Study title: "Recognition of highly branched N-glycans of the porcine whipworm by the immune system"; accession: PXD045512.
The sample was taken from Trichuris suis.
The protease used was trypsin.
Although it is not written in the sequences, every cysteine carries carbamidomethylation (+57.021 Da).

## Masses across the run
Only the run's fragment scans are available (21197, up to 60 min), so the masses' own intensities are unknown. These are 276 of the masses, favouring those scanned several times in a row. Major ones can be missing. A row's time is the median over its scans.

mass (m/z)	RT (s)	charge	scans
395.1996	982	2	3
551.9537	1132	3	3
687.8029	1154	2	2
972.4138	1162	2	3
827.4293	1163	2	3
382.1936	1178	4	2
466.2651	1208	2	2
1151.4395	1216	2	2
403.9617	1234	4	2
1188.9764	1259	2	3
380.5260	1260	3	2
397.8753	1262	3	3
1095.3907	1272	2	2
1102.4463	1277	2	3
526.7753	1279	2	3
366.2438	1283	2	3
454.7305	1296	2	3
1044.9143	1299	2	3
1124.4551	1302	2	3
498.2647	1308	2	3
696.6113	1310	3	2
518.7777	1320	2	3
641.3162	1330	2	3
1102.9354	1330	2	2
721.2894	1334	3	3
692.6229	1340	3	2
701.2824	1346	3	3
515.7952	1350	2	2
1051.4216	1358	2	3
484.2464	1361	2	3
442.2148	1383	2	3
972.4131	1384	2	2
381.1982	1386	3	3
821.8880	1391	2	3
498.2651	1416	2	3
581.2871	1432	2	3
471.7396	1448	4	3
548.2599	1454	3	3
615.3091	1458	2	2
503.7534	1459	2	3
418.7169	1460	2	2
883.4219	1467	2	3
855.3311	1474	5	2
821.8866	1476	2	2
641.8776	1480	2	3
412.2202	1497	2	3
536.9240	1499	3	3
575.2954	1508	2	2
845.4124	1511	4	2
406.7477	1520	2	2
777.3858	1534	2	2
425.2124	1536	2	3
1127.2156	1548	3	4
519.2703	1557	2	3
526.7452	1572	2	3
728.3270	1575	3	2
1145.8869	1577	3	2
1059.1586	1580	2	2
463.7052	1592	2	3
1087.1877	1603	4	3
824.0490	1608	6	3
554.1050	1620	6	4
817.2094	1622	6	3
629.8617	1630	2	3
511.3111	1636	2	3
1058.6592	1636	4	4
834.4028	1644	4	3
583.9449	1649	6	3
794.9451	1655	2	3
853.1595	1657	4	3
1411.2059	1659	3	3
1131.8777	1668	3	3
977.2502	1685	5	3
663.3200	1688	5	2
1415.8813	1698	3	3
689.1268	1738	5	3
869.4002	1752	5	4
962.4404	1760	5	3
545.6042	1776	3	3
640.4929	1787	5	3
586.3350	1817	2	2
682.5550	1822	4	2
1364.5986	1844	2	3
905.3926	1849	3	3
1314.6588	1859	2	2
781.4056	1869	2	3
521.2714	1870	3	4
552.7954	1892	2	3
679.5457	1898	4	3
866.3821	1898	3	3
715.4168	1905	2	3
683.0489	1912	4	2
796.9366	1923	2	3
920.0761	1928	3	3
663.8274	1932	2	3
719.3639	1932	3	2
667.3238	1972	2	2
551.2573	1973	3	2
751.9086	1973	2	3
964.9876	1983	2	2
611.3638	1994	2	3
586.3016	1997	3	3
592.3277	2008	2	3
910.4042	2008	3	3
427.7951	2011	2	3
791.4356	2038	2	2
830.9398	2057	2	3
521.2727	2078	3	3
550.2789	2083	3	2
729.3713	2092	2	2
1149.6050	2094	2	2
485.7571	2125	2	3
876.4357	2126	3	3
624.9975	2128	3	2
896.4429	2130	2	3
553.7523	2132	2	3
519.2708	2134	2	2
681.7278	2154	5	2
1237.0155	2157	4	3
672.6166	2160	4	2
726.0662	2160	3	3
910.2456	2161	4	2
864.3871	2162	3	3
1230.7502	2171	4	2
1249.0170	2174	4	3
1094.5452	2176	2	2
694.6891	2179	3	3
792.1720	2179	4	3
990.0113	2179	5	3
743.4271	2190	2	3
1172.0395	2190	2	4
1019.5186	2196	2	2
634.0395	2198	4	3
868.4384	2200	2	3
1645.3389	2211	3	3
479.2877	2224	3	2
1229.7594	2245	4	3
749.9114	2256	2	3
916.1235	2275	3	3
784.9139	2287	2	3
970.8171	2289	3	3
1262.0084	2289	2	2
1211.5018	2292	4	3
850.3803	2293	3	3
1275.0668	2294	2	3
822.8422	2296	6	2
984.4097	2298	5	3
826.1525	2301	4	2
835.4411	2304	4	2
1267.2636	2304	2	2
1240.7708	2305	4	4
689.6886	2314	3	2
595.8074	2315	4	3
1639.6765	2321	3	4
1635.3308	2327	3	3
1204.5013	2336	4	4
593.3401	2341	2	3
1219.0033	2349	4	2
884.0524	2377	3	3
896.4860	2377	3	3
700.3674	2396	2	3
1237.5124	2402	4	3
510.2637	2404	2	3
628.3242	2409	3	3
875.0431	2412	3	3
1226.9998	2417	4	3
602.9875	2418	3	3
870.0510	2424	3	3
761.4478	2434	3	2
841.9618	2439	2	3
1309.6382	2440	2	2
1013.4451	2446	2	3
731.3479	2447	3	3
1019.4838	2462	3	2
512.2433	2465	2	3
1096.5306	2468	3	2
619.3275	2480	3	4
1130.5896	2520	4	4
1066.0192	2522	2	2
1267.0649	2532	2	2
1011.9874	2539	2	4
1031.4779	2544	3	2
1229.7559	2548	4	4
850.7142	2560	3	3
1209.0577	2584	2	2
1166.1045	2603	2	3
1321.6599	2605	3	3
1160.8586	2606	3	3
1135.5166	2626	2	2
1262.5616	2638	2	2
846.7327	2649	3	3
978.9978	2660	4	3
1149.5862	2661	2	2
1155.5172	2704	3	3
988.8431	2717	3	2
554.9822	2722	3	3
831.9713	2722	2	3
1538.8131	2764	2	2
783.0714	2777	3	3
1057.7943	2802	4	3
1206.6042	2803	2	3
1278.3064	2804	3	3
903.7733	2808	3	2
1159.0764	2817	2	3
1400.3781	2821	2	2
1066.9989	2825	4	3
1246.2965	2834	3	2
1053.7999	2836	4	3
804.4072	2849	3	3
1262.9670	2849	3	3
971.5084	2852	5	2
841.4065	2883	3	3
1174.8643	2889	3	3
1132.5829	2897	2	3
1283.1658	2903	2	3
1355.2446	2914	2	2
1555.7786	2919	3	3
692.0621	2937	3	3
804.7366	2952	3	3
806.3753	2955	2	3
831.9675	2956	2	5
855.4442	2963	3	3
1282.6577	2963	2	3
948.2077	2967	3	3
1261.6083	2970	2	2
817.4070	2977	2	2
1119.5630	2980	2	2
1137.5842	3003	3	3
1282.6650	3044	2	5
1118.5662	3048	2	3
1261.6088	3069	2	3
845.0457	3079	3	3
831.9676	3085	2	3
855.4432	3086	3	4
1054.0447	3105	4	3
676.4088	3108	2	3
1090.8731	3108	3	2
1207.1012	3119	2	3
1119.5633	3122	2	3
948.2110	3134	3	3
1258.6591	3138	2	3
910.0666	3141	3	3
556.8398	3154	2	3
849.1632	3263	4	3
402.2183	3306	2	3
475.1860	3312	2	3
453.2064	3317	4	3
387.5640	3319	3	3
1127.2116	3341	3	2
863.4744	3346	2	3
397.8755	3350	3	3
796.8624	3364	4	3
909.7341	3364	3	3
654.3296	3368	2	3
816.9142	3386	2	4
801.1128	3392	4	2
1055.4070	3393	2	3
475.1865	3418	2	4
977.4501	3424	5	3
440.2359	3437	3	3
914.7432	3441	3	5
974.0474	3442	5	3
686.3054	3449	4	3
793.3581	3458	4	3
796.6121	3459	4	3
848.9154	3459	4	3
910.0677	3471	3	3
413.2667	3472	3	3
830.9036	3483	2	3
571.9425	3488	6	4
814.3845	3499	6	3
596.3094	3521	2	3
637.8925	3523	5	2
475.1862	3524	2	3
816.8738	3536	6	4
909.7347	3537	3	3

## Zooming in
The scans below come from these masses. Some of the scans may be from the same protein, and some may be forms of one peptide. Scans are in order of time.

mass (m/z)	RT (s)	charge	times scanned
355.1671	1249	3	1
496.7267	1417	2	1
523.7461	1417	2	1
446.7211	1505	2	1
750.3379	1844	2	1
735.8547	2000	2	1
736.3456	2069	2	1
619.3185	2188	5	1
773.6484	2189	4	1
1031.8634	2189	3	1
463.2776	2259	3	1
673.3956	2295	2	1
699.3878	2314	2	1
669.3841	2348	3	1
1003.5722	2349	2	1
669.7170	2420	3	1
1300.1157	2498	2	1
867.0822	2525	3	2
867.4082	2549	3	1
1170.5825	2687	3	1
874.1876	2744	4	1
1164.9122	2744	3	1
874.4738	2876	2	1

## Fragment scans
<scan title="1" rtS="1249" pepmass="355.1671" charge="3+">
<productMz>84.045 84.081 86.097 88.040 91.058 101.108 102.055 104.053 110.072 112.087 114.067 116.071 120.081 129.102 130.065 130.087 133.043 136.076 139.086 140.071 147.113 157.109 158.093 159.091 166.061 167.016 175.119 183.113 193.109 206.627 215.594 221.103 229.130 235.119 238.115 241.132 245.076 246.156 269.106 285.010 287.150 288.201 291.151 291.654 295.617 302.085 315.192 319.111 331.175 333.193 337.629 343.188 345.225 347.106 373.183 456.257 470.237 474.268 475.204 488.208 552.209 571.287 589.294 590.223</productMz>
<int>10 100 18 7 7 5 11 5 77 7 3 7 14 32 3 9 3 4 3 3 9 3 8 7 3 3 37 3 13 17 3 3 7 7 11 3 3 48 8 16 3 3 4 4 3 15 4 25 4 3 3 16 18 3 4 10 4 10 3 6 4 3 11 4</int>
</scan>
Top candidate: RWPADM(ox)DR picked at isotope +1
Confidence: 40%
Alternatives: other (prob. 60%)
Peak labels: D immonium = 88.040, M immonium = 104.053, R-NH3 immonium = 112.087, y1-H2O = 157.109, y1-NH3 = 158.093, W immonium = 159.091, y1 = 175.119, a2 = 315.192, b2 = 343.188, y3-CH4SO = 373.183, y4-CH4SO = 488.208, y4 = 552.209

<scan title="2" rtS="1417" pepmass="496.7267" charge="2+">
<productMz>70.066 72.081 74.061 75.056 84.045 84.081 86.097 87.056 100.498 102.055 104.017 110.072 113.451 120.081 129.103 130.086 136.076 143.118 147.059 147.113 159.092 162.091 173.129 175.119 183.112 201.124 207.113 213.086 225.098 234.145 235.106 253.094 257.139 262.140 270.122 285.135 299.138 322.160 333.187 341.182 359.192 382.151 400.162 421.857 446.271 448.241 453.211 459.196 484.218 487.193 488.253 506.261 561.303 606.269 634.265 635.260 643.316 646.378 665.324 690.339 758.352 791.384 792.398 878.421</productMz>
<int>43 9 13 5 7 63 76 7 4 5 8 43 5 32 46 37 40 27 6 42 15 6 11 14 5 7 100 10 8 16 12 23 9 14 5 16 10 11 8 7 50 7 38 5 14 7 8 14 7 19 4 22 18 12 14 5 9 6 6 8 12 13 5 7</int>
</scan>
Top candidate: SFDHFPDK
Confidence: 99%
Peak labels: P immonium = 70.066, K-NH3 immonium = 84.081, H immonium = 110.072, F immonium = 120.081, y1-H2O = 129.103, y1-NH3 = 130.086, y1 = 147.113, a2 = 207.113, internal-PD = 213.086, internal-DH-CO = 225.098, b2 = 235.106, internal-DH = 253.094, internal-HF-CO = 257.139, y2 = 262.140, internal-HF = 285.135, y5²⁺ = 322.160, y3-H2O = 341.182, y3 = 359.192, internal-FDH = 400.162, y7²⁺ = 453.211, a4 = 459.196, b4 = 487.193, y4-H2O = 488.253, y4 = 506.261, a5 = 606.269, b5 = 634.265, y5 = 643.316, y6 = 758.352

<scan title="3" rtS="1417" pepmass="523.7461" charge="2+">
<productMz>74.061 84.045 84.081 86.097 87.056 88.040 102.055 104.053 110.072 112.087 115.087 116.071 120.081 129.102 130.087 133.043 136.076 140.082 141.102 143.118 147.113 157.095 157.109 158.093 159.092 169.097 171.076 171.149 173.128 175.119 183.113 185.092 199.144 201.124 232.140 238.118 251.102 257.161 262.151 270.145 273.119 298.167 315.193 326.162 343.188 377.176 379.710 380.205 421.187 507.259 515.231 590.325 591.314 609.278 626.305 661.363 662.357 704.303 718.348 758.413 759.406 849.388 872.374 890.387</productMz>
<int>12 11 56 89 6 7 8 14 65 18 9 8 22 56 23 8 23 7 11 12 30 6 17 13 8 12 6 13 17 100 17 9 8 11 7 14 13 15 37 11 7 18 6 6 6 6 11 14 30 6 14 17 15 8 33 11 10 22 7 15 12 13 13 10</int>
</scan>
Top candidate: RWPADMDR
Confidence: 98%
Peak labels: D immonium = 88.040, M immonium = 104.053, R-NH3 immonium = 112.087, y1-H2O = 157.109, y1-NH3 = 158.093, W immonium = 159.092, y1 = 175.119, y2-NH3 = 273.119, a2 = 315.193, b2-NH3 = 326.162, b2 = 343.188, y3 = 421.187, precursor-NH3²⁺ = 515.231, b5-NH3 = 609.278, b5 = 626.305, y6 = 704.303, b7 = 872.374, y7 = 890.387

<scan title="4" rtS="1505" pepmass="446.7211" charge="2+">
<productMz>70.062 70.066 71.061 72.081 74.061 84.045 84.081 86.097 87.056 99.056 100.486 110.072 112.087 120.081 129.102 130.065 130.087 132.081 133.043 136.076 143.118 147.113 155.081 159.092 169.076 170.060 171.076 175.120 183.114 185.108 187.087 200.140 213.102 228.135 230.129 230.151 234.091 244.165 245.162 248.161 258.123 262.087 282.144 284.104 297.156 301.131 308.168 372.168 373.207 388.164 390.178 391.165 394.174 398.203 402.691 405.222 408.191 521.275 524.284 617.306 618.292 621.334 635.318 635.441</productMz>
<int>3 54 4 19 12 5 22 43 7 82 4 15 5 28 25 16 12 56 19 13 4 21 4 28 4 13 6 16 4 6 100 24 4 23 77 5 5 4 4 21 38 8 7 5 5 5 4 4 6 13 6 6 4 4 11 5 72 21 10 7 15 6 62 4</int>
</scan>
Top candidate: AWNICTK
Confidence: 99%
Peak labels: T immonium = 74.061, K-NH3 immonium = 84.081, L/I immonium = 86.097, N immonium = 87.056, y1-H2O = 129.102, y1-NH3 = 130.087, C(cam) immonium = 133.043, y1 = 147.113, W immonium = 159.092, a2 = 230.129, y2-H2O = 230.151, y2 = 248.161, b2 = 258.123, b3 = 372.168, internal-NIC = 388.164, y3-H2O = 390.178, y3-NH3 = 391.165, y6-NH3²⁺ = 402.691, y3 = 408.191, y4 = 521.275, y5-H2O = 617.306, y5-NH3 = 618.292, y5 = 635.318

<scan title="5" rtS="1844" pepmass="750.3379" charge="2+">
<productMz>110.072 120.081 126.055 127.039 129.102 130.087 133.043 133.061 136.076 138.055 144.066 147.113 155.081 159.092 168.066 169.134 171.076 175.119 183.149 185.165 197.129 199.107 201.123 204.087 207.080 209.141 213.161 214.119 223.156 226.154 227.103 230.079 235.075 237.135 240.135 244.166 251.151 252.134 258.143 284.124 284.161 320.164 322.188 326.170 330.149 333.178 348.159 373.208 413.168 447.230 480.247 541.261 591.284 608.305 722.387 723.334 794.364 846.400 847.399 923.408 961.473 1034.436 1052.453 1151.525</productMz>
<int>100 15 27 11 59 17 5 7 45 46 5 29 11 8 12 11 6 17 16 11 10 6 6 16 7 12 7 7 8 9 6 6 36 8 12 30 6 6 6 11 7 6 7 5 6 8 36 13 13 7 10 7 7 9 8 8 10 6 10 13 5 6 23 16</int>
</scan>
Top candidate: M(ox)SLVEEADQFGEK picked at isotope +1
Confidence: 99%
Peak labels: F immonium = 120.081, y1-H2O = 129.102, y1-NH3 = 130.087, y1 = 147.113, b2-CH4SO = 171.076, a2 = 207.080, b2 = 235.075, y2-H2O = 258.143, b3-CH4SO = 284.161, a3 = 320.164, b3-H2O = 330.149, y3 = 333.178, b3 = 348.159, b4 = 447.230, y4 = 480.247, y5-NH3 = 591.284, y5 = 608.305, y6 = 723.334, y7 = 794.364, y8 = 923.408, y9-H2O = 1034.436, y9 = 1052.453, y10 = 1151.525

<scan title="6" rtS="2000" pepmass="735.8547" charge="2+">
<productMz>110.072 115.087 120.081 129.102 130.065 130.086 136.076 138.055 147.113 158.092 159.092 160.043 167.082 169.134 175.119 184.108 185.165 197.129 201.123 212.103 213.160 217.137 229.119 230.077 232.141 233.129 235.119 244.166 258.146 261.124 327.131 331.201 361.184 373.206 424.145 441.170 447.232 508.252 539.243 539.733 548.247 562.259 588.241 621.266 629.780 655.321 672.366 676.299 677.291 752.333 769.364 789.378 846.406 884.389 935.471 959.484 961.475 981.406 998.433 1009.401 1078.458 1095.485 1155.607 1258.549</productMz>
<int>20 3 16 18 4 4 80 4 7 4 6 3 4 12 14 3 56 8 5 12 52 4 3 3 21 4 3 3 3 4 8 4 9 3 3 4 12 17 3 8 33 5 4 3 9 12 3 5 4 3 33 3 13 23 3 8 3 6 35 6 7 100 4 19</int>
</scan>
Top candidate: VLYPNDNFFEGR
Confidence: 99%
Peak labels: F immonium = 120.081, Y immonium = 136.076, y1-NH3 = 158.092, y1 = 175.119, internal-PN-CO = 184.108, a2 = 185.165, internal-PN = 212.103, b2 = 213.160, internal-ND = 230.077, y2 = 232.141, internal-YP-CO = 233.129, internal-YP = 261.124, internal-PND = 327.131, y3 = 361.184, internal-PNDN = 441.170, y4 = 508.252, y9-H2O²⁺ = 539.243, y9-NH3²⁺ = 539.733, y9²⁺ = 548.247, internal-PNDNF = 588.241, y10-NH3²⁺ = 621.266, y10²⁺ = 629.780, y5 = 655.321, y6-NH3 = 752.333, y6 = 769.364, y7 = 884.389, y8-NH3 = 981.406, y8 = 998.433, y9-NH3 = 1078.458, y9 = 1095.485, y10 = 1258.549

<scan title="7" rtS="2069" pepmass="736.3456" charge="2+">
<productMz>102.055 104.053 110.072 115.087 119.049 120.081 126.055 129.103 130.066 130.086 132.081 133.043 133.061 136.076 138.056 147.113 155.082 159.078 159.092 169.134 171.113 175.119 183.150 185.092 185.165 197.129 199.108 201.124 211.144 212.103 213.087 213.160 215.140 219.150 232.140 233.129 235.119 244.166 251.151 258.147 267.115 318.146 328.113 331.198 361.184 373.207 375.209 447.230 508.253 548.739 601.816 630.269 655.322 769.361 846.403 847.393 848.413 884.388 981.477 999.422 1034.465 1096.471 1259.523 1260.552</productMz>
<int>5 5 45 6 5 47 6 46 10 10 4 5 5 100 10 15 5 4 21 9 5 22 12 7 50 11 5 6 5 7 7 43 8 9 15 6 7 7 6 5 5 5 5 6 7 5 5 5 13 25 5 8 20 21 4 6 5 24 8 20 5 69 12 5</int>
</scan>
Compared with scan 6, the neutral mass is about 0.98 Da heavier. Shared peaks include that scan's b2, y1, y2, y3, y4, y5, y6 and y7. Shifted by that mass, divided by the ion's charge: that scan's y8 to 999.422, y9 to 1096.471, y9²⁺ to 548.739, y10 to 1259.523, y10²⁺ to 630.269.
Top candidate: VLYPN(deam)DNFFEGR
Confidence: 99%
Peak labels: E immonium = 102.055, F immonium = 120.081, Y immonium = 136.076, y1 = 175.119, internal-PN(deam)-CO = 185.092, a2 = 185.165, internal-PN(deam) = 213.087, b2 = 213.160, y2 = 232.140, internal-PN(deam)D = 328.113, y3 = 361.184, y4 = 508.253, y9²⁺ = 548.739, y10²⁺ = 630.269, y5 = 655.322, y6 = 769.361, y7 = 884.388, y8 = 999.422, y9 = 1096.471, y10 = 1259.523

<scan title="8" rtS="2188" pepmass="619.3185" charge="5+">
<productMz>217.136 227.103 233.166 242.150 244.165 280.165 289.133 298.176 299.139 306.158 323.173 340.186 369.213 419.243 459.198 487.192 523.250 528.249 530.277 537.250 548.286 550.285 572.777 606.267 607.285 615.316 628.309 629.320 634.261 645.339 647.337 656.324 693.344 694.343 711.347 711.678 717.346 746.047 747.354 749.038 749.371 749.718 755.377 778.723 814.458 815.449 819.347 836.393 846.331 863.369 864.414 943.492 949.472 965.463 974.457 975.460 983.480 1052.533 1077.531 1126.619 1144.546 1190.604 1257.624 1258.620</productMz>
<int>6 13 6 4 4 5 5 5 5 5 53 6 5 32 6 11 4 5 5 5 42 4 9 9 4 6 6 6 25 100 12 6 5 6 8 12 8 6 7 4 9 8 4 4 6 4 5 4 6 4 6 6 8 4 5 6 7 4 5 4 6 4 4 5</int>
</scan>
Top candidate: SFDHFPDKVAIQLNDTHPSLAIPELMR picked at isotope +1
Confidence: 95%
Peak labels: internal-PE = 227.103, internal-IQ = 242.150, internal-PSL-H2O = 280.165, y2-NH3 = 289.133, internal-PSL = 298.176, y2 = 306.158, y5²⁺ = 323.173, internal-IPE = 340.186, internal-PSLA = 369.213, y3 = 419.243, a4 = 459.198, b4 = 487.192, b9-H2O²⁺ = 528.249, y4-H2O = 530.277, b9²⁺ = 537.250, y4 = 548.286, b10²⁺ = 572.777, a5 = 606.267, y5-NH3 = 628.309, b11²⁺ = 629.320, b5 = 634.261, y5 = 645.339, b12²⁺ = 693.344, b19³⁺ = 717.346, b21³⁺ = 778.723, b7 = 846.331, b15²⁺ = 864.414, b17-H2O²⁺ = 974.457, b17²⁺ = 983.480, y10 = 1126.619, b10 = 1144.546, b11 = 1257.624, b11+i = 1258.620

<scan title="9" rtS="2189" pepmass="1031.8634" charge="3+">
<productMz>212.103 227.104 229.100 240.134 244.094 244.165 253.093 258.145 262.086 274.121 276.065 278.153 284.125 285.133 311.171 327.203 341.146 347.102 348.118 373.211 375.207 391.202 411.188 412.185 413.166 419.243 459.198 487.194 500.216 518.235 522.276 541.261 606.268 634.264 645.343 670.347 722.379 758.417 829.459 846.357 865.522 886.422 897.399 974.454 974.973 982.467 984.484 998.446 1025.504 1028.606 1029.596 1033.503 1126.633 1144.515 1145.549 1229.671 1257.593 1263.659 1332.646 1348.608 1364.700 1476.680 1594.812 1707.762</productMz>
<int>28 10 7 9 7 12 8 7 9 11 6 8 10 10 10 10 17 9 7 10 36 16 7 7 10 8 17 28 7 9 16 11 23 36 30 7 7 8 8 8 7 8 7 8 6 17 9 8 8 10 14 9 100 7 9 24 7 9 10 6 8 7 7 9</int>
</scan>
Top candidate: SFDHFPDKVAIQLNDTHPSLAIPELMR picked at isotope +2
Confidence: 90%
Peak labels: y3 = 419.243, a4 = 459.198, b4 = 487.194, a5 = 606.268, b5 = 634.264, y5 = 645.343, y6 = 758.417, y7 = 829.459, b7 = 846.357, b8 = 974.454, b17-NH3²⁺ = 974.973, precursor-NH3³⁺ = 1025.504, y9 = 1029.596, y10 = 1126.633, y22²⁺ = 1229.671, b23-H2O²⁺ = 1263.659, b14-H2O = 1594.812

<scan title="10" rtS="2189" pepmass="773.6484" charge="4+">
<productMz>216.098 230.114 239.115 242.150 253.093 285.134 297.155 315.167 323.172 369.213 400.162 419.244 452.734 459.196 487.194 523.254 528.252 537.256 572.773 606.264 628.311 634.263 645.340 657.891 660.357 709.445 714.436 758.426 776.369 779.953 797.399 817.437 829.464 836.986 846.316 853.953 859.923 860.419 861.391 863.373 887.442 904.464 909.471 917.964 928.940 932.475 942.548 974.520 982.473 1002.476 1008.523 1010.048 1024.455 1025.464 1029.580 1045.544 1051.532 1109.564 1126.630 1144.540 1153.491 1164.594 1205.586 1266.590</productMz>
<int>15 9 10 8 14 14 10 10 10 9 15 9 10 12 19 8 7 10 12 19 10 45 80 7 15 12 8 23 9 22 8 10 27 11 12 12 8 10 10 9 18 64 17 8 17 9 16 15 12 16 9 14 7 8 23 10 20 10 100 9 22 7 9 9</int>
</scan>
Top candidate: SFDHFPDKVAIQLNDTHPSLAIPELMR
Confidence: 99%
Peak labels: internal-TH = 239.115, internal-IQ = 242.150, internal-DH = 253.093, internal-HF = 285.134, y5²⁺ = 323.172, internal-PSLA = 369.213, internal-FDH = 400.162, y3 = 419.244, a4 = 459.196, b4 = 487.194, b9-H2O²⁺ = 528.252, b9²⁺ = 537.256, b10²⁺ = 572.773, a5 = 606.264, y5-NH3 = 628.311, b5 = 634.263, y5 = 645.340, y6 = 758.426, y14²⁺ = 797.399, y7 = 829.464, y15²⁺ = 853.953, y16-NH3²⁺ = 909.471, y16²⁺ = 917.964, y8 = 942.548, y17²⁺ = 974.520, y18²⁺ = 1010.048, y9 = 1029.580, y10 = 1126.630, b10 = 1144.540

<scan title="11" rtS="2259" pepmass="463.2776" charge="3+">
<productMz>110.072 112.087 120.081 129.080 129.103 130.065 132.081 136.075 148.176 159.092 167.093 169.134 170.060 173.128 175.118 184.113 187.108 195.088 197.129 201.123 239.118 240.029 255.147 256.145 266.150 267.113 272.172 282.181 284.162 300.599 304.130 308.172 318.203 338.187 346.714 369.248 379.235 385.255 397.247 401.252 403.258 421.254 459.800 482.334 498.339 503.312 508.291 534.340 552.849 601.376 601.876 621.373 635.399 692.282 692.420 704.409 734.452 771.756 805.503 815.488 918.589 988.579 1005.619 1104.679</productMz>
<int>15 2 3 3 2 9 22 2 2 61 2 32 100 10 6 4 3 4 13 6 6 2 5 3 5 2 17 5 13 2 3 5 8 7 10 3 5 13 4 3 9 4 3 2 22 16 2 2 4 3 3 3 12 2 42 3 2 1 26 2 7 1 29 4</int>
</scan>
Top candidate: WPVSLLGHLLPR
Confidence: 99%
Peak labels: H immonium = 110.072, R-NH3 immonium = 112.087, W immonium = 159.092, internal-GH-CO = 167.093, internal-PV-CO = 169.134, internal-SL-CO = 173.128, y1 = 175.118, internal-VS = 187.108, internal-GH = 195.088, internal-PV = 197.129, internal-SL = 201.123, y2-NH3 = 255.147, a2 = 256.145, internal-PVS-H2O = 266.150, y2 = 272.172, internal-PVS = 284.162, internal-LGH = 308.172, y5²⁺ = 318.203, y6²⁺ = 346.714, y3 = 385.255, internal-PVSL = 397.247, y11³⁺ = 401.252, y7²⁺ = 403.258, internal-LLGH = 421.254, y8²⁺ = 459.800, y4 = 498.339, y9²⁺ = 503.312, y10²⁺ = 552.849, y11²⁺ = 601.376, y11²⁺+i = 601.876, y5 = 635.399, y6 = 692.420, y7 = 805.503, y8 = 918.589, y9 = 1005.619, y10 = 1104.679

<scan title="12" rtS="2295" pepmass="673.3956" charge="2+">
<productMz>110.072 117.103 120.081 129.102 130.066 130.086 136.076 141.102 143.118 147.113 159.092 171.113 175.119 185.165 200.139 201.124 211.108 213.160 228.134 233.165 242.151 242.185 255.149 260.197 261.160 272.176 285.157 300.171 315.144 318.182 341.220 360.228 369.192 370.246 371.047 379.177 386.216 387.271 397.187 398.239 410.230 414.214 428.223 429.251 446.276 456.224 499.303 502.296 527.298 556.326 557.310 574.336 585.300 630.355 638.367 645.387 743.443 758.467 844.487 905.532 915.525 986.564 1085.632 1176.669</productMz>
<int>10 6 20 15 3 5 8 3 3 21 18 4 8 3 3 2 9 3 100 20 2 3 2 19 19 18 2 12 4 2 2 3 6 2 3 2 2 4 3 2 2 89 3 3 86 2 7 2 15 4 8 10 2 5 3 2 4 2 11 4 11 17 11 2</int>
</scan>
Top candidate: FLVAATLQDIVR
Confidence: 99%
Peak labels: F immonium = 120.081, y1 = 175.119, a2 = 233.165, internal-VAA = 242.151, b2 = 261.160, b3 = 360.228, y3-NH3 = 370.246, y3 = 387.271, y5 = 630.355, y6 = 743.443, b8 = 844.487, y8 = 915.525, y9 = 986.564, y10 = 1085.632

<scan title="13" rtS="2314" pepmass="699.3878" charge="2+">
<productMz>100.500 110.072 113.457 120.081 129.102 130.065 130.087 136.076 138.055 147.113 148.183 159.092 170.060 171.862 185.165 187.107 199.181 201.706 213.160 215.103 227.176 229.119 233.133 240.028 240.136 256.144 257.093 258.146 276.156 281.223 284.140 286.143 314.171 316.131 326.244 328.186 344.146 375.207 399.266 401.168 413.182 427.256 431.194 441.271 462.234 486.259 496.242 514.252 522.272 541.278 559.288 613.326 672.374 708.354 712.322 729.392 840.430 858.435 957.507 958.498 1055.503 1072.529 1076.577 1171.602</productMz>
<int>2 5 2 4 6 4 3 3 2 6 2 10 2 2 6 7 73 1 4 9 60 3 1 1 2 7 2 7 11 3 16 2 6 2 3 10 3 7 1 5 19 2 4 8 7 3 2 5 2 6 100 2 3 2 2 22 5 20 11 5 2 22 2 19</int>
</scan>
Top candidate: LLVDVEGLPWEK
Confidence: 99%
Peak labels: y1-H2O = 129.102, y1-NH3 = 130.087, y1 = 147.113, W immonium = 159.092, internal-LV-CO = 185.165, internal-VD-CO = 187.107, a2 = 199.181, internal-LV = 213.160, internal-VD = 215.103, b2 = 227.176, internal-VE = 229.119, internal-PW-CO = 256.144, y2-H2O = 258.146, y2 = 276.156, internal-PW = 284.140, internal-VDV = 314.171, internal-WE = 316.131, b3 = 326.244, internal-LVD = 328.186, internal-DVE = 344.146, internal-DVEG = 401.168, internal-PWE = 413.182, internal-LVDV = 427.256, b4 = 441.271, y3 = 462.234, y4-H2O = 541.278, y4 = 559.288, y5 = 672.374, y6 = 729.392, y7-H2O = 840.430, y7 = 858.435, y8 = 957.507, y9-NH3 = 1055.503, y9 = 1072.529, y10 = 1171.602

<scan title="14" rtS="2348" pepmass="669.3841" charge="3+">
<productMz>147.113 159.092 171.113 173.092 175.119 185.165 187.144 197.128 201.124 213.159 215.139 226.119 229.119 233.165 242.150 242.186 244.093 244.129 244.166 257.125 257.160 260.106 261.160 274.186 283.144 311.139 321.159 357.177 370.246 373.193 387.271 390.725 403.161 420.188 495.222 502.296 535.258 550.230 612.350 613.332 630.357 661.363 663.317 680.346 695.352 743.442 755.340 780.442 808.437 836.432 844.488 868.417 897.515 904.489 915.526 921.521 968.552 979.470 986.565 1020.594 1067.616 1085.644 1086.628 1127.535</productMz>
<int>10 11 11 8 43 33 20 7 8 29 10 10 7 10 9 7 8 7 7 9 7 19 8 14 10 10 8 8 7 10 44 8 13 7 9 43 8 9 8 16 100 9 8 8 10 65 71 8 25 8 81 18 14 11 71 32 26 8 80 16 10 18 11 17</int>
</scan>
Relative to scan 12, this peptide measures about 660.35 Da heavier. Shared peaks include that scan's y1, y3, y5, y6, y8, y9 and y10. Shifted by that mass: scan 12's b2 to 921.521 (b7 here), b3 to 1020.594 (b8 here).
Top candidate: LKQQYFLVAATLQDIVR
Confidence: 99%
Peak labels: internal-VA = 171.113, internal-AT = 173.092, y1 = 175.119, internal-LV-CO = 185.165, internal-TL-CO = 187.144, internal-TL-H2O = 197.128, internal-DI-CO = 201.124, internal-LV = 213.159, internal-TL = 215.139, internal-AAT-H2O = 226.119, internal-DI = 229.119, internal-FL-CO = 233.165, internal-LQ = 242.150, b2 = 242.186, internal-QD = 244.093, internal-AAT = 244.129, internal-QQ = 257.125, y2-NH3 = 257.160, internal-FL = 261.160, y2 = 274.186, internal-YF-CO = 283.144, internal-YF = 311.139, internal-LQD = 357.177, b3 = 370.246, y3 = 387.271, internal-QQY = 420.188, y4 = 502.296, y5-H2O = 612.350, y5-NH3 = 613.332, y5 = 630.357, b5 = 661.363, y6 = 743.442, a6 = 780.442, b6 = 808.437, y7 = 844.488, y8-H2O = 897.515, b7-NH3 = 904.489, y8 = 915.526, b7 = 921.521, y9-H2O = 968.552, y9 = 986.565, b8 = 1020.594, y10-H2O = 1067.616, y10 = 1085.644

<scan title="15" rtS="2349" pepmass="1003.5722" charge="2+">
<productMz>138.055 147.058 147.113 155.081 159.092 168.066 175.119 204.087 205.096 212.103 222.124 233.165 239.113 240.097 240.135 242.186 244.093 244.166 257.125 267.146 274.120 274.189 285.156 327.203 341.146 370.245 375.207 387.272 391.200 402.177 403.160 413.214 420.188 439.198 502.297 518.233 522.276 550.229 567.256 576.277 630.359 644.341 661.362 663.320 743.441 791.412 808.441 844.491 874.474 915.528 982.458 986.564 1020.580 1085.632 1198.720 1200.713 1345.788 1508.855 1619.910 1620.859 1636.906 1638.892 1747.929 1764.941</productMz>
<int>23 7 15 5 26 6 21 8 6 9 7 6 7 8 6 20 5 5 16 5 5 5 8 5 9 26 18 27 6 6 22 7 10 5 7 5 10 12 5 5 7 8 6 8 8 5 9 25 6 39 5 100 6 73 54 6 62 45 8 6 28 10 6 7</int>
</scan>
The same neutral mass as scan 14, in a different charge state and at about the same time. Shared peaks include that scan's y3, y4, y5, y6, y7, y8, y9 and y10.
Top candidate: LKQQYFLVAATLQDIVR
Confidence: 99%
Peak labels: y1 = 175.119, b2 = 242.186, internal-QD = 244.093, internal-QQ = 257.125, y2 = 274.189, b3 = 370.245, y3 = 387.272, internal-QQY = 420.188, internal-QYF = 439.198, y4 = 502.297, internal-QQYF = 567.256, y5 = 630.359, b5-NH3 = 644.341, b5 = 661.362, y6 = 743.441, b6-NH3 = 791.412, b6 = 808.441, y7 = 844.491, y15-NH3²⁺ = 874.474, y8 = 915.528, y9 = 986.564, b8 = 1020.580, y10 = 1085.632, y11 = 1198.720, y12 = 1345.788, y13 = 1508.855, y14 = 1636.906, y15-NH3 = 1747.929

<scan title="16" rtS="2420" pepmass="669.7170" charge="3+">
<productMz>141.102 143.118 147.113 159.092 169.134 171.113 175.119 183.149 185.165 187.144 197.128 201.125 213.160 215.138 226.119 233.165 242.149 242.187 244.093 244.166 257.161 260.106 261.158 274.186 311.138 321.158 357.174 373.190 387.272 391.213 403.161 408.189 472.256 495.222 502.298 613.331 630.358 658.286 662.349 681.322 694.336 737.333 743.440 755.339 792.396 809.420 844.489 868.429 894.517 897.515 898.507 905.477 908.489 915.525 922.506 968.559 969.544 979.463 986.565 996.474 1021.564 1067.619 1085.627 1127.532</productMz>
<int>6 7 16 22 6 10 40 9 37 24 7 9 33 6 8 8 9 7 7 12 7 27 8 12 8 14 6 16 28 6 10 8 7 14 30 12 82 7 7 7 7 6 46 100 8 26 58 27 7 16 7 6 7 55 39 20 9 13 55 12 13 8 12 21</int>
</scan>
Against scan 14, the neutral mass is about 1.00 Da heavier. Shared peaks include scan 14's y3, y4, y5, y6, y7, y8, y9 and y10. Shifted by that mass: scan 14's b5 to 662.349, b6 to 809.420, b7 to 922.506.
Top candidate: LKQQ(deam)YFLVAATLQDIVR
Confidence: 55%
Alternatives: LKQ(deam)QYFLVAATLQDIVR (prob. 45%)
Peak labels for the leading candidate: internal-VA-CO = 143.118, internal-VA = 171.113, y1 = 175.119, internal-LV-CO = 185.165, internal-TL-CO = 187.144, internal-TL-H2O = 197.128, internal-LV = 213.160, internal-TL = 215.138, internal-FL-CO = 233.165, internal-LQ = 242.149, b2 = 242.187, internal-QD = 244.093, y2-NH3 = 257.161, internal-FL = 261.158, y2 = 274.186, internal-YF = 311.138, internal-LQD = 357.174, y3 = 387.272, y4 = 502.298, y5-NH3 = 613.331, y5 = 630.358, b5 = 662.349, y6 = 743.440, b6-NH3 = 792.396, b6 = 809.420, y7 = 844.489, y8-H2O = 897.515, y8-NH3 = 898.507, b7-NH3 = 905.477, y8 = 915.525, b7 = 922.506, y9-H2O = 968.559, y9-NH3 = 969.544, y9 = 986.565, b8 = 1021.564, y10-H2O = 1067.619, y10 = 1085.627

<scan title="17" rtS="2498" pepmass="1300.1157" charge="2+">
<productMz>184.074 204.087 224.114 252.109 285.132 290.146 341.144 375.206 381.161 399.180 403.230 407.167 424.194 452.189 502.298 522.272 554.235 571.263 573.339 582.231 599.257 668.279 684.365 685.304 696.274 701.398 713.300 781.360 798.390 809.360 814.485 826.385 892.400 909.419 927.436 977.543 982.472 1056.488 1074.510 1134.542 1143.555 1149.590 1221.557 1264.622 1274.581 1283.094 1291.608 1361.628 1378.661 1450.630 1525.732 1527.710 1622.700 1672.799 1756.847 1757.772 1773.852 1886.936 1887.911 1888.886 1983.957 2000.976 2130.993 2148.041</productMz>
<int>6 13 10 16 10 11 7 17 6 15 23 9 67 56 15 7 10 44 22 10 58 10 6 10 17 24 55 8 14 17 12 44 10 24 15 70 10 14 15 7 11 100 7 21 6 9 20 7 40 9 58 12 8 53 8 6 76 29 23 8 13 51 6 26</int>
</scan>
Top candidate: AENHFNLTFFNDGDYIQAVLDR
Confidence: 99%
Peak labels: internal-NH-CO = 224.114, internal-NH = 252.109, internal-HF = 285.132, y2 = 290.146, internal-FNL = 375.206, internal-NHF = 399.180, y3 = 403.230, a4 = 424.194, b4 = 452.189, y4 = 502.298, a5 = 571.263, y5 = 573.339, b5-NH3 = 582.231, b5 = 599.257, y6-NH3 = 684.365, a6 = 685.304, b6-NH3 = 696.274, y6 = 701.398, b6 = 713.300, a7 = 798.390, b7-NH3 = 809.360, y7 = 814.485, b7 = 826.385, b8-H2O = 909.419, b8 = 927.436, y8 = 977.543, b9-H2O = 1056.488, b9 = 1074.510, y19-NH3²⁺ = 1134.542, y10 = 1149.590, b10 = 1221.557, y11 = 1264.622, precursor-NH3²⁺ = 1291.608, y12-NH3 = 1361.628, y12 = 1378.661, b12 = 1450.630, y13 = 1525.732, b14 = 1622.700, y14 = 1672.799, y15 = 1773.852, y16 = 1886.936, y17-NH3 = 1983.957, y17 = 2000.976, y18-NH3 = 2130.993, y18 = 2148.041

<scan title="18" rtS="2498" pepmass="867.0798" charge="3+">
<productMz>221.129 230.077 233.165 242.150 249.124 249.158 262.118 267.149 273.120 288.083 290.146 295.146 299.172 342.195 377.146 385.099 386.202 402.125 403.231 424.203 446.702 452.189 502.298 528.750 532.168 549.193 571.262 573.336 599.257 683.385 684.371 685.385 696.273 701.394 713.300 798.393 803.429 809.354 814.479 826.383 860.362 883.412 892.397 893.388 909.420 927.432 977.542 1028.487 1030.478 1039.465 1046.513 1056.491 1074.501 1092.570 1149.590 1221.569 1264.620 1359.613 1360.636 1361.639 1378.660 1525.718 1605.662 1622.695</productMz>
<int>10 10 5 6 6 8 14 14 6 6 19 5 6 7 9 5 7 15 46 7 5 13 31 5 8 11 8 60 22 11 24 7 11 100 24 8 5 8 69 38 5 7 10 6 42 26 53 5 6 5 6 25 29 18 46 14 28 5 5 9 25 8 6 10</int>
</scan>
The same neutral mass as scan 17, in a different charge state and at about the same time. The peaks in common include that scan's y5, y6, y7, y8, y10, y11, y12 and y13.
Top candidate: AENHFNLTFFNDGDYIQAVLDR
Confidence: 99%
Peak labels: internal-TF-CO = 221.129, internal-ND = 230.077, internal-IQ = 242.150, internal-TF = 249.124, internal-FN = 262.118, internal-FF-CO = 267.149, y2-NH3 = 273.120, internal-DGD = 288.083, y2 = 290.146, internal-FF = 295.146, internal-QAV = 299.172, y6-H2O²⁺ = 342.195, internal-FND = 377.146, y3-NH3 = 386.202, internal-NDGD = 402.125, y3 = 403.231, b4 = 452.189, y4 = 502.298, b9-H2O²⁺ = 528.750, a5 = 571.262, y5 = 573.336, b5 = 599.257, y6-H2O = 683.385, y6-NH3 = 684.371, b6-NH3 = 696.273, y6 = 701.394, b6 = 713.300, a7 = 798.393, b7-NH3 = 809.354, y7 = 814.479, b7 = 826.383, b8-H2O = 909.420, b8 = 927.432, y8 = 977.542, a9 = 1046.513, b9-H2O = 1056.491, b9 = 1074.501, y9 = 1092.570, y10 = 1149.590, b10 = 1221.569, y11 = 1264.620, y12-NH3 = 1361.639, y12 = 1378.660, y13 = 1525.718, b14-NH3 = 1605.662, b14 = 1622.695

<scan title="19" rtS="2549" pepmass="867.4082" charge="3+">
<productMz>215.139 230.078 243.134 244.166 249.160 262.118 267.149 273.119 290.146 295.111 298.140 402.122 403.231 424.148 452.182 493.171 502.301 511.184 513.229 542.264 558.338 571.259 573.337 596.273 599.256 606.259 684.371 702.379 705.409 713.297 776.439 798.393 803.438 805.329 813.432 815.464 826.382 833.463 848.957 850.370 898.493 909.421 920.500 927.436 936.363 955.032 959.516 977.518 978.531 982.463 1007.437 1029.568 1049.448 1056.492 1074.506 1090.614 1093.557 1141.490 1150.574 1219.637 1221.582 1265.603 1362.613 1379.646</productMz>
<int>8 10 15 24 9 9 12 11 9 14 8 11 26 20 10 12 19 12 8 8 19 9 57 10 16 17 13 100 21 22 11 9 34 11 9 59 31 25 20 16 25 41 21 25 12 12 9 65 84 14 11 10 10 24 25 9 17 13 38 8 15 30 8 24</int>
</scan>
Compared with scan 18, this peptide measures about 0.99 Da heavier. Recurring here: that scan's b7, b8, b9, b10, y2, y3, y4 and y5. Shifted by that mass: that scan's y6 to 702.379, y7 to 815.464, y8 to 978.531, y9 to 1093.557, y10 to 1150.574.
Top candidate: AENHFNLTFFNDGDYIQ(deam)AVLDR
Confidence: 99%
Peak labels: internal-LT = 215.139, internal-ND = 230.078, internal-IQ(deam) = 243.134, internal-FN = 262.118, y2-NH3 = 273.119, y2 = 290.146, y3 = 403.231, b4 = 452.182, y4 = 502.301, a5 = 571.259, y5 = 573.337, b5 = 599.256, y6-H2O = 684.371, y6 = 702.379, b6 = 713.297, a7 = 798.393, y7 = 815.464, b7 = 826.382, b8-H2O = 909.421, b8 = 927.436, y8 = 978.531, b9-H2O = 1056.492, b9 = 1074.506, y9 = 1093.557, y10 = 1150.574, b10 = 1221.582, y11 = 1265.603, y12-NH3 = 1362.613, y12 = 1379.646

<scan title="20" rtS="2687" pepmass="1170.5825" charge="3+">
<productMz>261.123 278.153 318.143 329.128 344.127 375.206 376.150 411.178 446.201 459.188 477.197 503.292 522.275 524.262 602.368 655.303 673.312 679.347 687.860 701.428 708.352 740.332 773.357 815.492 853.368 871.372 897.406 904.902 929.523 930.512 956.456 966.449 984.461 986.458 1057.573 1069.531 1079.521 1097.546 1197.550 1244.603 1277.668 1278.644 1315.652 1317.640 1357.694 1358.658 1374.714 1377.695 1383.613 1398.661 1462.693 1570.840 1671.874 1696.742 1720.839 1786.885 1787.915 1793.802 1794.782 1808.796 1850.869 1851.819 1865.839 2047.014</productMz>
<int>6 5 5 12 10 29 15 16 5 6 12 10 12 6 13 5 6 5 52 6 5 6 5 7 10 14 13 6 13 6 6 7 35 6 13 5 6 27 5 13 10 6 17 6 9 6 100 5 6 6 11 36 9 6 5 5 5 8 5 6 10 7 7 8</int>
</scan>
Top candidate: SHWIDTMLLFAM(ox)PYDTPVPGYQNNVVNTLR picked at isotope +1
Confidence: 99%
Peak labels: internal-PY = 261.123, internal-PGY = 318.143, internal-PYD = 376.150, b3 = 411.178, internal-PGYQ = 446.201, internal-PYDT = 477.197, y4 = 503.292, b4 = 524.262, y5 = 602.368, y12-NH3²⁺ = 679.347, y12²⁺ = 687.860, y6 = 701.428, b6 = 740.332, b7-H2O = 853.368, b7 = 871.372, y8 = 929.523, b8-H2O = 966.449, b8 = 984.461, y9 = 1057.573, b9-H2O = 1079.521, b9 = 1097.546, b10 = 1244.603, y11 = 1277.668, b11 = 1315.652, y12-NH3 = 1357.694, y12 = 1374.714, b12 = 1462.693, y14 = 1570.840, y15 = 1671.874, y16 = 1786.885, y18 = 2047.014

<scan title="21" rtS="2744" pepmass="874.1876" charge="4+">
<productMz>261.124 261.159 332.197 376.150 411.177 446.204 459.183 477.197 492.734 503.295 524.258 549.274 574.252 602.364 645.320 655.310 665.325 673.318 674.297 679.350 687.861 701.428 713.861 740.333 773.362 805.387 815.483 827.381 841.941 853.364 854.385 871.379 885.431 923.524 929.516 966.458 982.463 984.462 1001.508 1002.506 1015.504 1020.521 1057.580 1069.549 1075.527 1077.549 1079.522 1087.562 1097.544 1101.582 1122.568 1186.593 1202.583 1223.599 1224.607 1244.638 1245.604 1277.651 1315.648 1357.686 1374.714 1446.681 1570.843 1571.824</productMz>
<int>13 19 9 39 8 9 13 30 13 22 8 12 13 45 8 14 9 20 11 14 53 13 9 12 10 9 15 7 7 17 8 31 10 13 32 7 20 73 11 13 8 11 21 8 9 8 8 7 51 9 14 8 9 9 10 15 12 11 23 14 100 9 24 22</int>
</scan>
Top candidate: SHWIDTMLLFAMPYDTPVPGYQNNVVNTLR picked at isotope +1
Confidence: 99%
Peak labels: internal-PY = 261.124, internal-LF = 261.159, internal-LFA = 332.197, internal-PYD = 376.150, b3 = 411.177, internal-PGYQ = 446.204, internal-PYDT = 477.197, b8²⁺ = 492.734, y4 = 503.295, b4 = 524.258, b9²⁺ = 549.274, internal-PYDTP = 574.252, y5 = 602.364, internal-PYDTPV = 673.318, y12-NH3²⁺ = 679.350, y12²⁺ = 687.861, y6 = 701.428, b6 = 740.333, y7 = 815.483, b7-H2O = 853.364, b7 = 871.379, y16-NH3²⁺ = 885.431, y8 = 929.516, b8-H2O = 966.458, b8 = 984.462, y18-NH3²⁺ = 1015.504, y9 = 1057.580, a9 = 1069.549, b9-H2O = 1079.522, b9 = 1097.544, b10 = 1244.638, y11 = 1277.651, b11 = 1315.648, y12-NH3 = 1357.686, y12 = 1374.714, b12 = 1446.681, y14 = 1570.843

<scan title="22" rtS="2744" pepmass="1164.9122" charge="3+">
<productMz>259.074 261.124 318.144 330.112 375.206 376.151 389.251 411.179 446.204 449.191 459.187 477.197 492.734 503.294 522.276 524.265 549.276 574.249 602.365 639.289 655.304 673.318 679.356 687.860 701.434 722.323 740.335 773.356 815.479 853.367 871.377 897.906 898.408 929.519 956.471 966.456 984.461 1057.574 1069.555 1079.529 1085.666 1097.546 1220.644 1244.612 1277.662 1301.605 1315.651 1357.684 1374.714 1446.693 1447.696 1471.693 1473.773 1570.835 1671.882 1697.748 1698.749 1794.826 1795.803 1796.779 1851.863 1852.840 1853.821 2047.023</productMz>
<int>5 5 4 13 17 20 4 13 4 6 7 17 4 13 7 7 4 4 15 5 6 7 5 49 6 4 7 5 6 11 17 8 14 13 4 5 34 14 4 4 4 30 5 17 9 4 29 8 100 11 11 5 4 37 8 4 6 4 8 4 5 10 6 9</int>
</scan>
Top candidate: SHWIDTMLLFAMPYDTPVPGYQNNVVNTLR
Confidence: 99%
Peak labels: internal-PY = 261.124, internal-PGY = 318.144, internal-PYD = 376.151, y3 = 389.251, b3 = 411.179, internal-PGYQ = 446.204, internal-PYDT = 477.197, b8²⁺ = 492.734, y4 = 503.294, b4 = 524.265, b9²⁺ = 549.276, internal-PYDTP = 574.249, y5 = 602.365, b5 = 639.289, internal-PYDTPV = 673.318, y12²⁺ = 687.860, y6 = 701.434, b6-H2O = 722.323, b6 = 740.335, y7 = 815.479, b7-H2O = 853.367, b7 = 871.377, y8 = 929.519, a8 = 956.471, b8-H2O = 966.456, b8 = 984.461, y9 = 1057.574, a9 = 1069.555, b9-H2O = 1079.529, b9 = 1097.546, y10 = 1220.644, b10 = 1244.612, y11 = 1277.662, b11 = 1315.651, y12-NH3 = 1357.684, y12 = 1374.714, b12 = 1446.693, b12+i = 1447.696, y13 = 1473.773, y14 = 1570.835, y15 = 1671.882, y18 = 2047.023

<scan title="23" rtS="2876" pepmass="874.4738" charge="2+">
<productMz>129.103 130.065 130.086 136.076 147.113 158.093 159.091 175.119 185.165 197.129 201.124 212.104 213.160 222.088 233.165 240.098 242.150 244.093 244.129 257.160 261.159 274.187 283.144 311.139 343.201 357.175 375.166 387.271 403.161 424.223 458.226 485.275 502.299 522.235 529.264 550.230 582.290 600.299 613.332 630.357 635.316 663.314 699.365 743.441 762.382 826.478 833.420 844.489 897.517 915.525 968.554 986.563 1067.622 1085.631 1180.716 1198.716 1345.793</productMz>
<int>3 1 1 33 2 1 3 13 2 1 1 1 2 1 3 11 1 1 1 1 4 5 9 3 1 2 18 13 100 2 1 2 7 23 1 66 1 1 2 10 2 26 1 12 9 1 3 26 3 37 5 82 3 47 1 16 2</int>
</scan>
Against scan 15, this peptide measures about 258.20 Da lighter. Recurring here: scan 15's y5, y6, y7, y8, y9, y10, y11 and y12. Shifted by that mass: scan 15's b5 to 403.161 (b3 here), b8 to 762.382 (b6 here).
Top candidate: (pyro)-QQYFLVAATLQDIVR
Confidence: 99%
Peak labels: Y immonium = 136.076, y1-NH3 = 158.093, y1 = 175.119, internal-LV-CO = 185.165, a2 = 212.104, internal-LV = 213.160, b2-H2O = 222.088, internal-FL-CO = 233.165, b2 = 240.098, internal-LQ = 242.150, internal-QD = 244.093, internal-AAT = 244.129, y2-NH3 = 257.160, internal-FL = 261.159, y2 = 274.187, internal-YF-CO = 283.144, internal-YF = 311.139, internal-TLQ = 343.201, internal-LQD = 357.175, a3 = 375.166, y3 = 387.271, b3 = 403.161, internal-YFL = 424.223, internal-TLQD = 458.226, y4-NH3 = 485.275, y4 = 502.299, a4 = 522.235, b4 = 550.230, y5-NH3 = 613.332, y5 = 630.357, a5 = 635.316, b5 = 663.314, y6 = 743.441, b6 = 762.382, y7-H2O = 826.478, b7 = 833.420, y7 = 844.489, y8-H2O = 897.517, y8 = 915.525, y9-H2O = 968.554, y9 = 986.563, y10-H2O = 1067.622, y10 = 1085.631, y11-H2O = 1180.716, y11 = 1198.716, y12 = 1345.793

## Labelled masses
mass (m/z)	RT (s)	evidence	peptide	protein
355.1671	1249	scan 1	RWPADM(ox)DR picked at isotope +1 (only a guess)	Alpha-1,4 glucan phosphorylase (A0A085NIT5), if the peptide is right
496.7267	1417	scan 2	SFDHFPDK	Alpha-1,4 glucan phosphorylase (A0A085NIT5)
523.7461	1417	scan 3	RWPADMDR	Alpha-1,4 glucan phosphorylase (A0A085NIT5)
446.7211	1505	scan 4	AWNICTK	Alpha-1,4 glucan phosphorylase (A0A085NIT5)
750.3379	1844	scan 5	M(ox)SLVEEADQFGEK picked at isotope +1	Alpha-1,4 glucan phosphorylase (A0A085NIT5)
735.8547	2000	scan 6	VLYPNDNFFEGR	Alpha-1,4 glucan phosphorylase (A0A085NIT5)
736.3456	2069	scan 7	VLYPN(deam)DNFFEGR	Alpha-1,4 glucan phosphorylase (A0A085NIT5)
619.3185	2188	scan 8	SFDHFPDKVAIQLNDTHPSLAIPELMR picked at isotope +1	Alpha-1,4 glucan phosphorylase (A0A085NIT5)
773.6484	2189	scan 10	SFDHFPDKVAIQLNDTHPSLAIPELMR	Alpha-1,4 glucan phosphorylase (A0A085NIT5)
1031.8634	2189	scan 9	SFDHFPDKVAIQLNDTHPSLAIPELMR picked at isotope +2	Alpha-1,4 glucan phosphorylase (A0A085NIT5)
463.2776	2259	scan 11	WPVSLLGHLLPR	Alpha-1,4 glucan phosphorylase (A0A085NIT5)
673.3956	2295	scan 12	FLVAATLQDIVR	Alpha-1,4 glucan phosphorylase (A0A085NIT5)
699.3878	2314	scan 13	LLVDVEGLPWEK	Alpha-1,4 glucan phosphorylase (A0A085NIT5)
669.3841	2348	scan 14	LKQQYFLVAATLQDIVR	Alpha-1,4 glucan phosphorylase (A0A085NIT5)
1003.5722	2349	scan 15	LKQQYFLVAATLQDIVR	Alpha-1,4 glucan phosphorylase (A0A085NIT5)
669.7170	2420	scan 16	LKQQ(deam)YFLVAATLQDIVR (site uncertain)	Alpha-1,4 glucan phosphorylase (A0A085NIT5)
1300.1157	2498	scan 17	AENHFNLTFFNDGDYIQAVLDR	Alpha-1,4 glucan phosphorylase (A0A085NIT5)
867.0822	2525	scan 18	AENHFNLTFFNDGDYIQAVLDR	Alpha-1,4 glucan phosphorylase (A0A085NIT5)
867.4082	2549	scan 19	AENHFNLTFFNDGDYIQ(deam)AVLDR	Alpha-1,4 glucan phosphorylase (A0A085NIT5)
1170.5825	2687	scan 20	SHWIDTMLLFAM(ox)PYDTPVPGYQNNVVNTLR picked at isotope +1	Alpha-1,4 glucan phosphorylase (A0A085NIT5)
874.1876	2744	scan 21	SHWIDTMLLFAMPYDTPVPGYQNNVVNTLR picked at isotope +1	Alpha-1,4 glucan phosphorylase (A0A085NIT5)
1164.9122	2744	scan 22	SHWIDTMLLFAMPYDTPVPGYQNNVVNTLR	Alpha-1,4 glucan phosphorylase (A0A085NIT5)
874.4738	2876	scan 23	(pyro)-QQYFLVAATLQDIVR	Alpha-1,4 glucan phosphorylase (A0A085NIT5)

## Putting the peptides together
- Scans 2, 3, 4, 5, 6, 7, 8, 9, 10, 11, 12, 13, 14, 15, 16, 17, 18, 19, 20, 21, 22 and 23: 13 peptides of Alpha-1,4 glucan phosphorylase (M514_10296, A0A085NIT5). These scans cover residues 581-610, 616-637, 646-657, 661-677, 691-736, 753-764, 783-790 and 794-806 of its 1818 residues. Scan 1 may belong here too.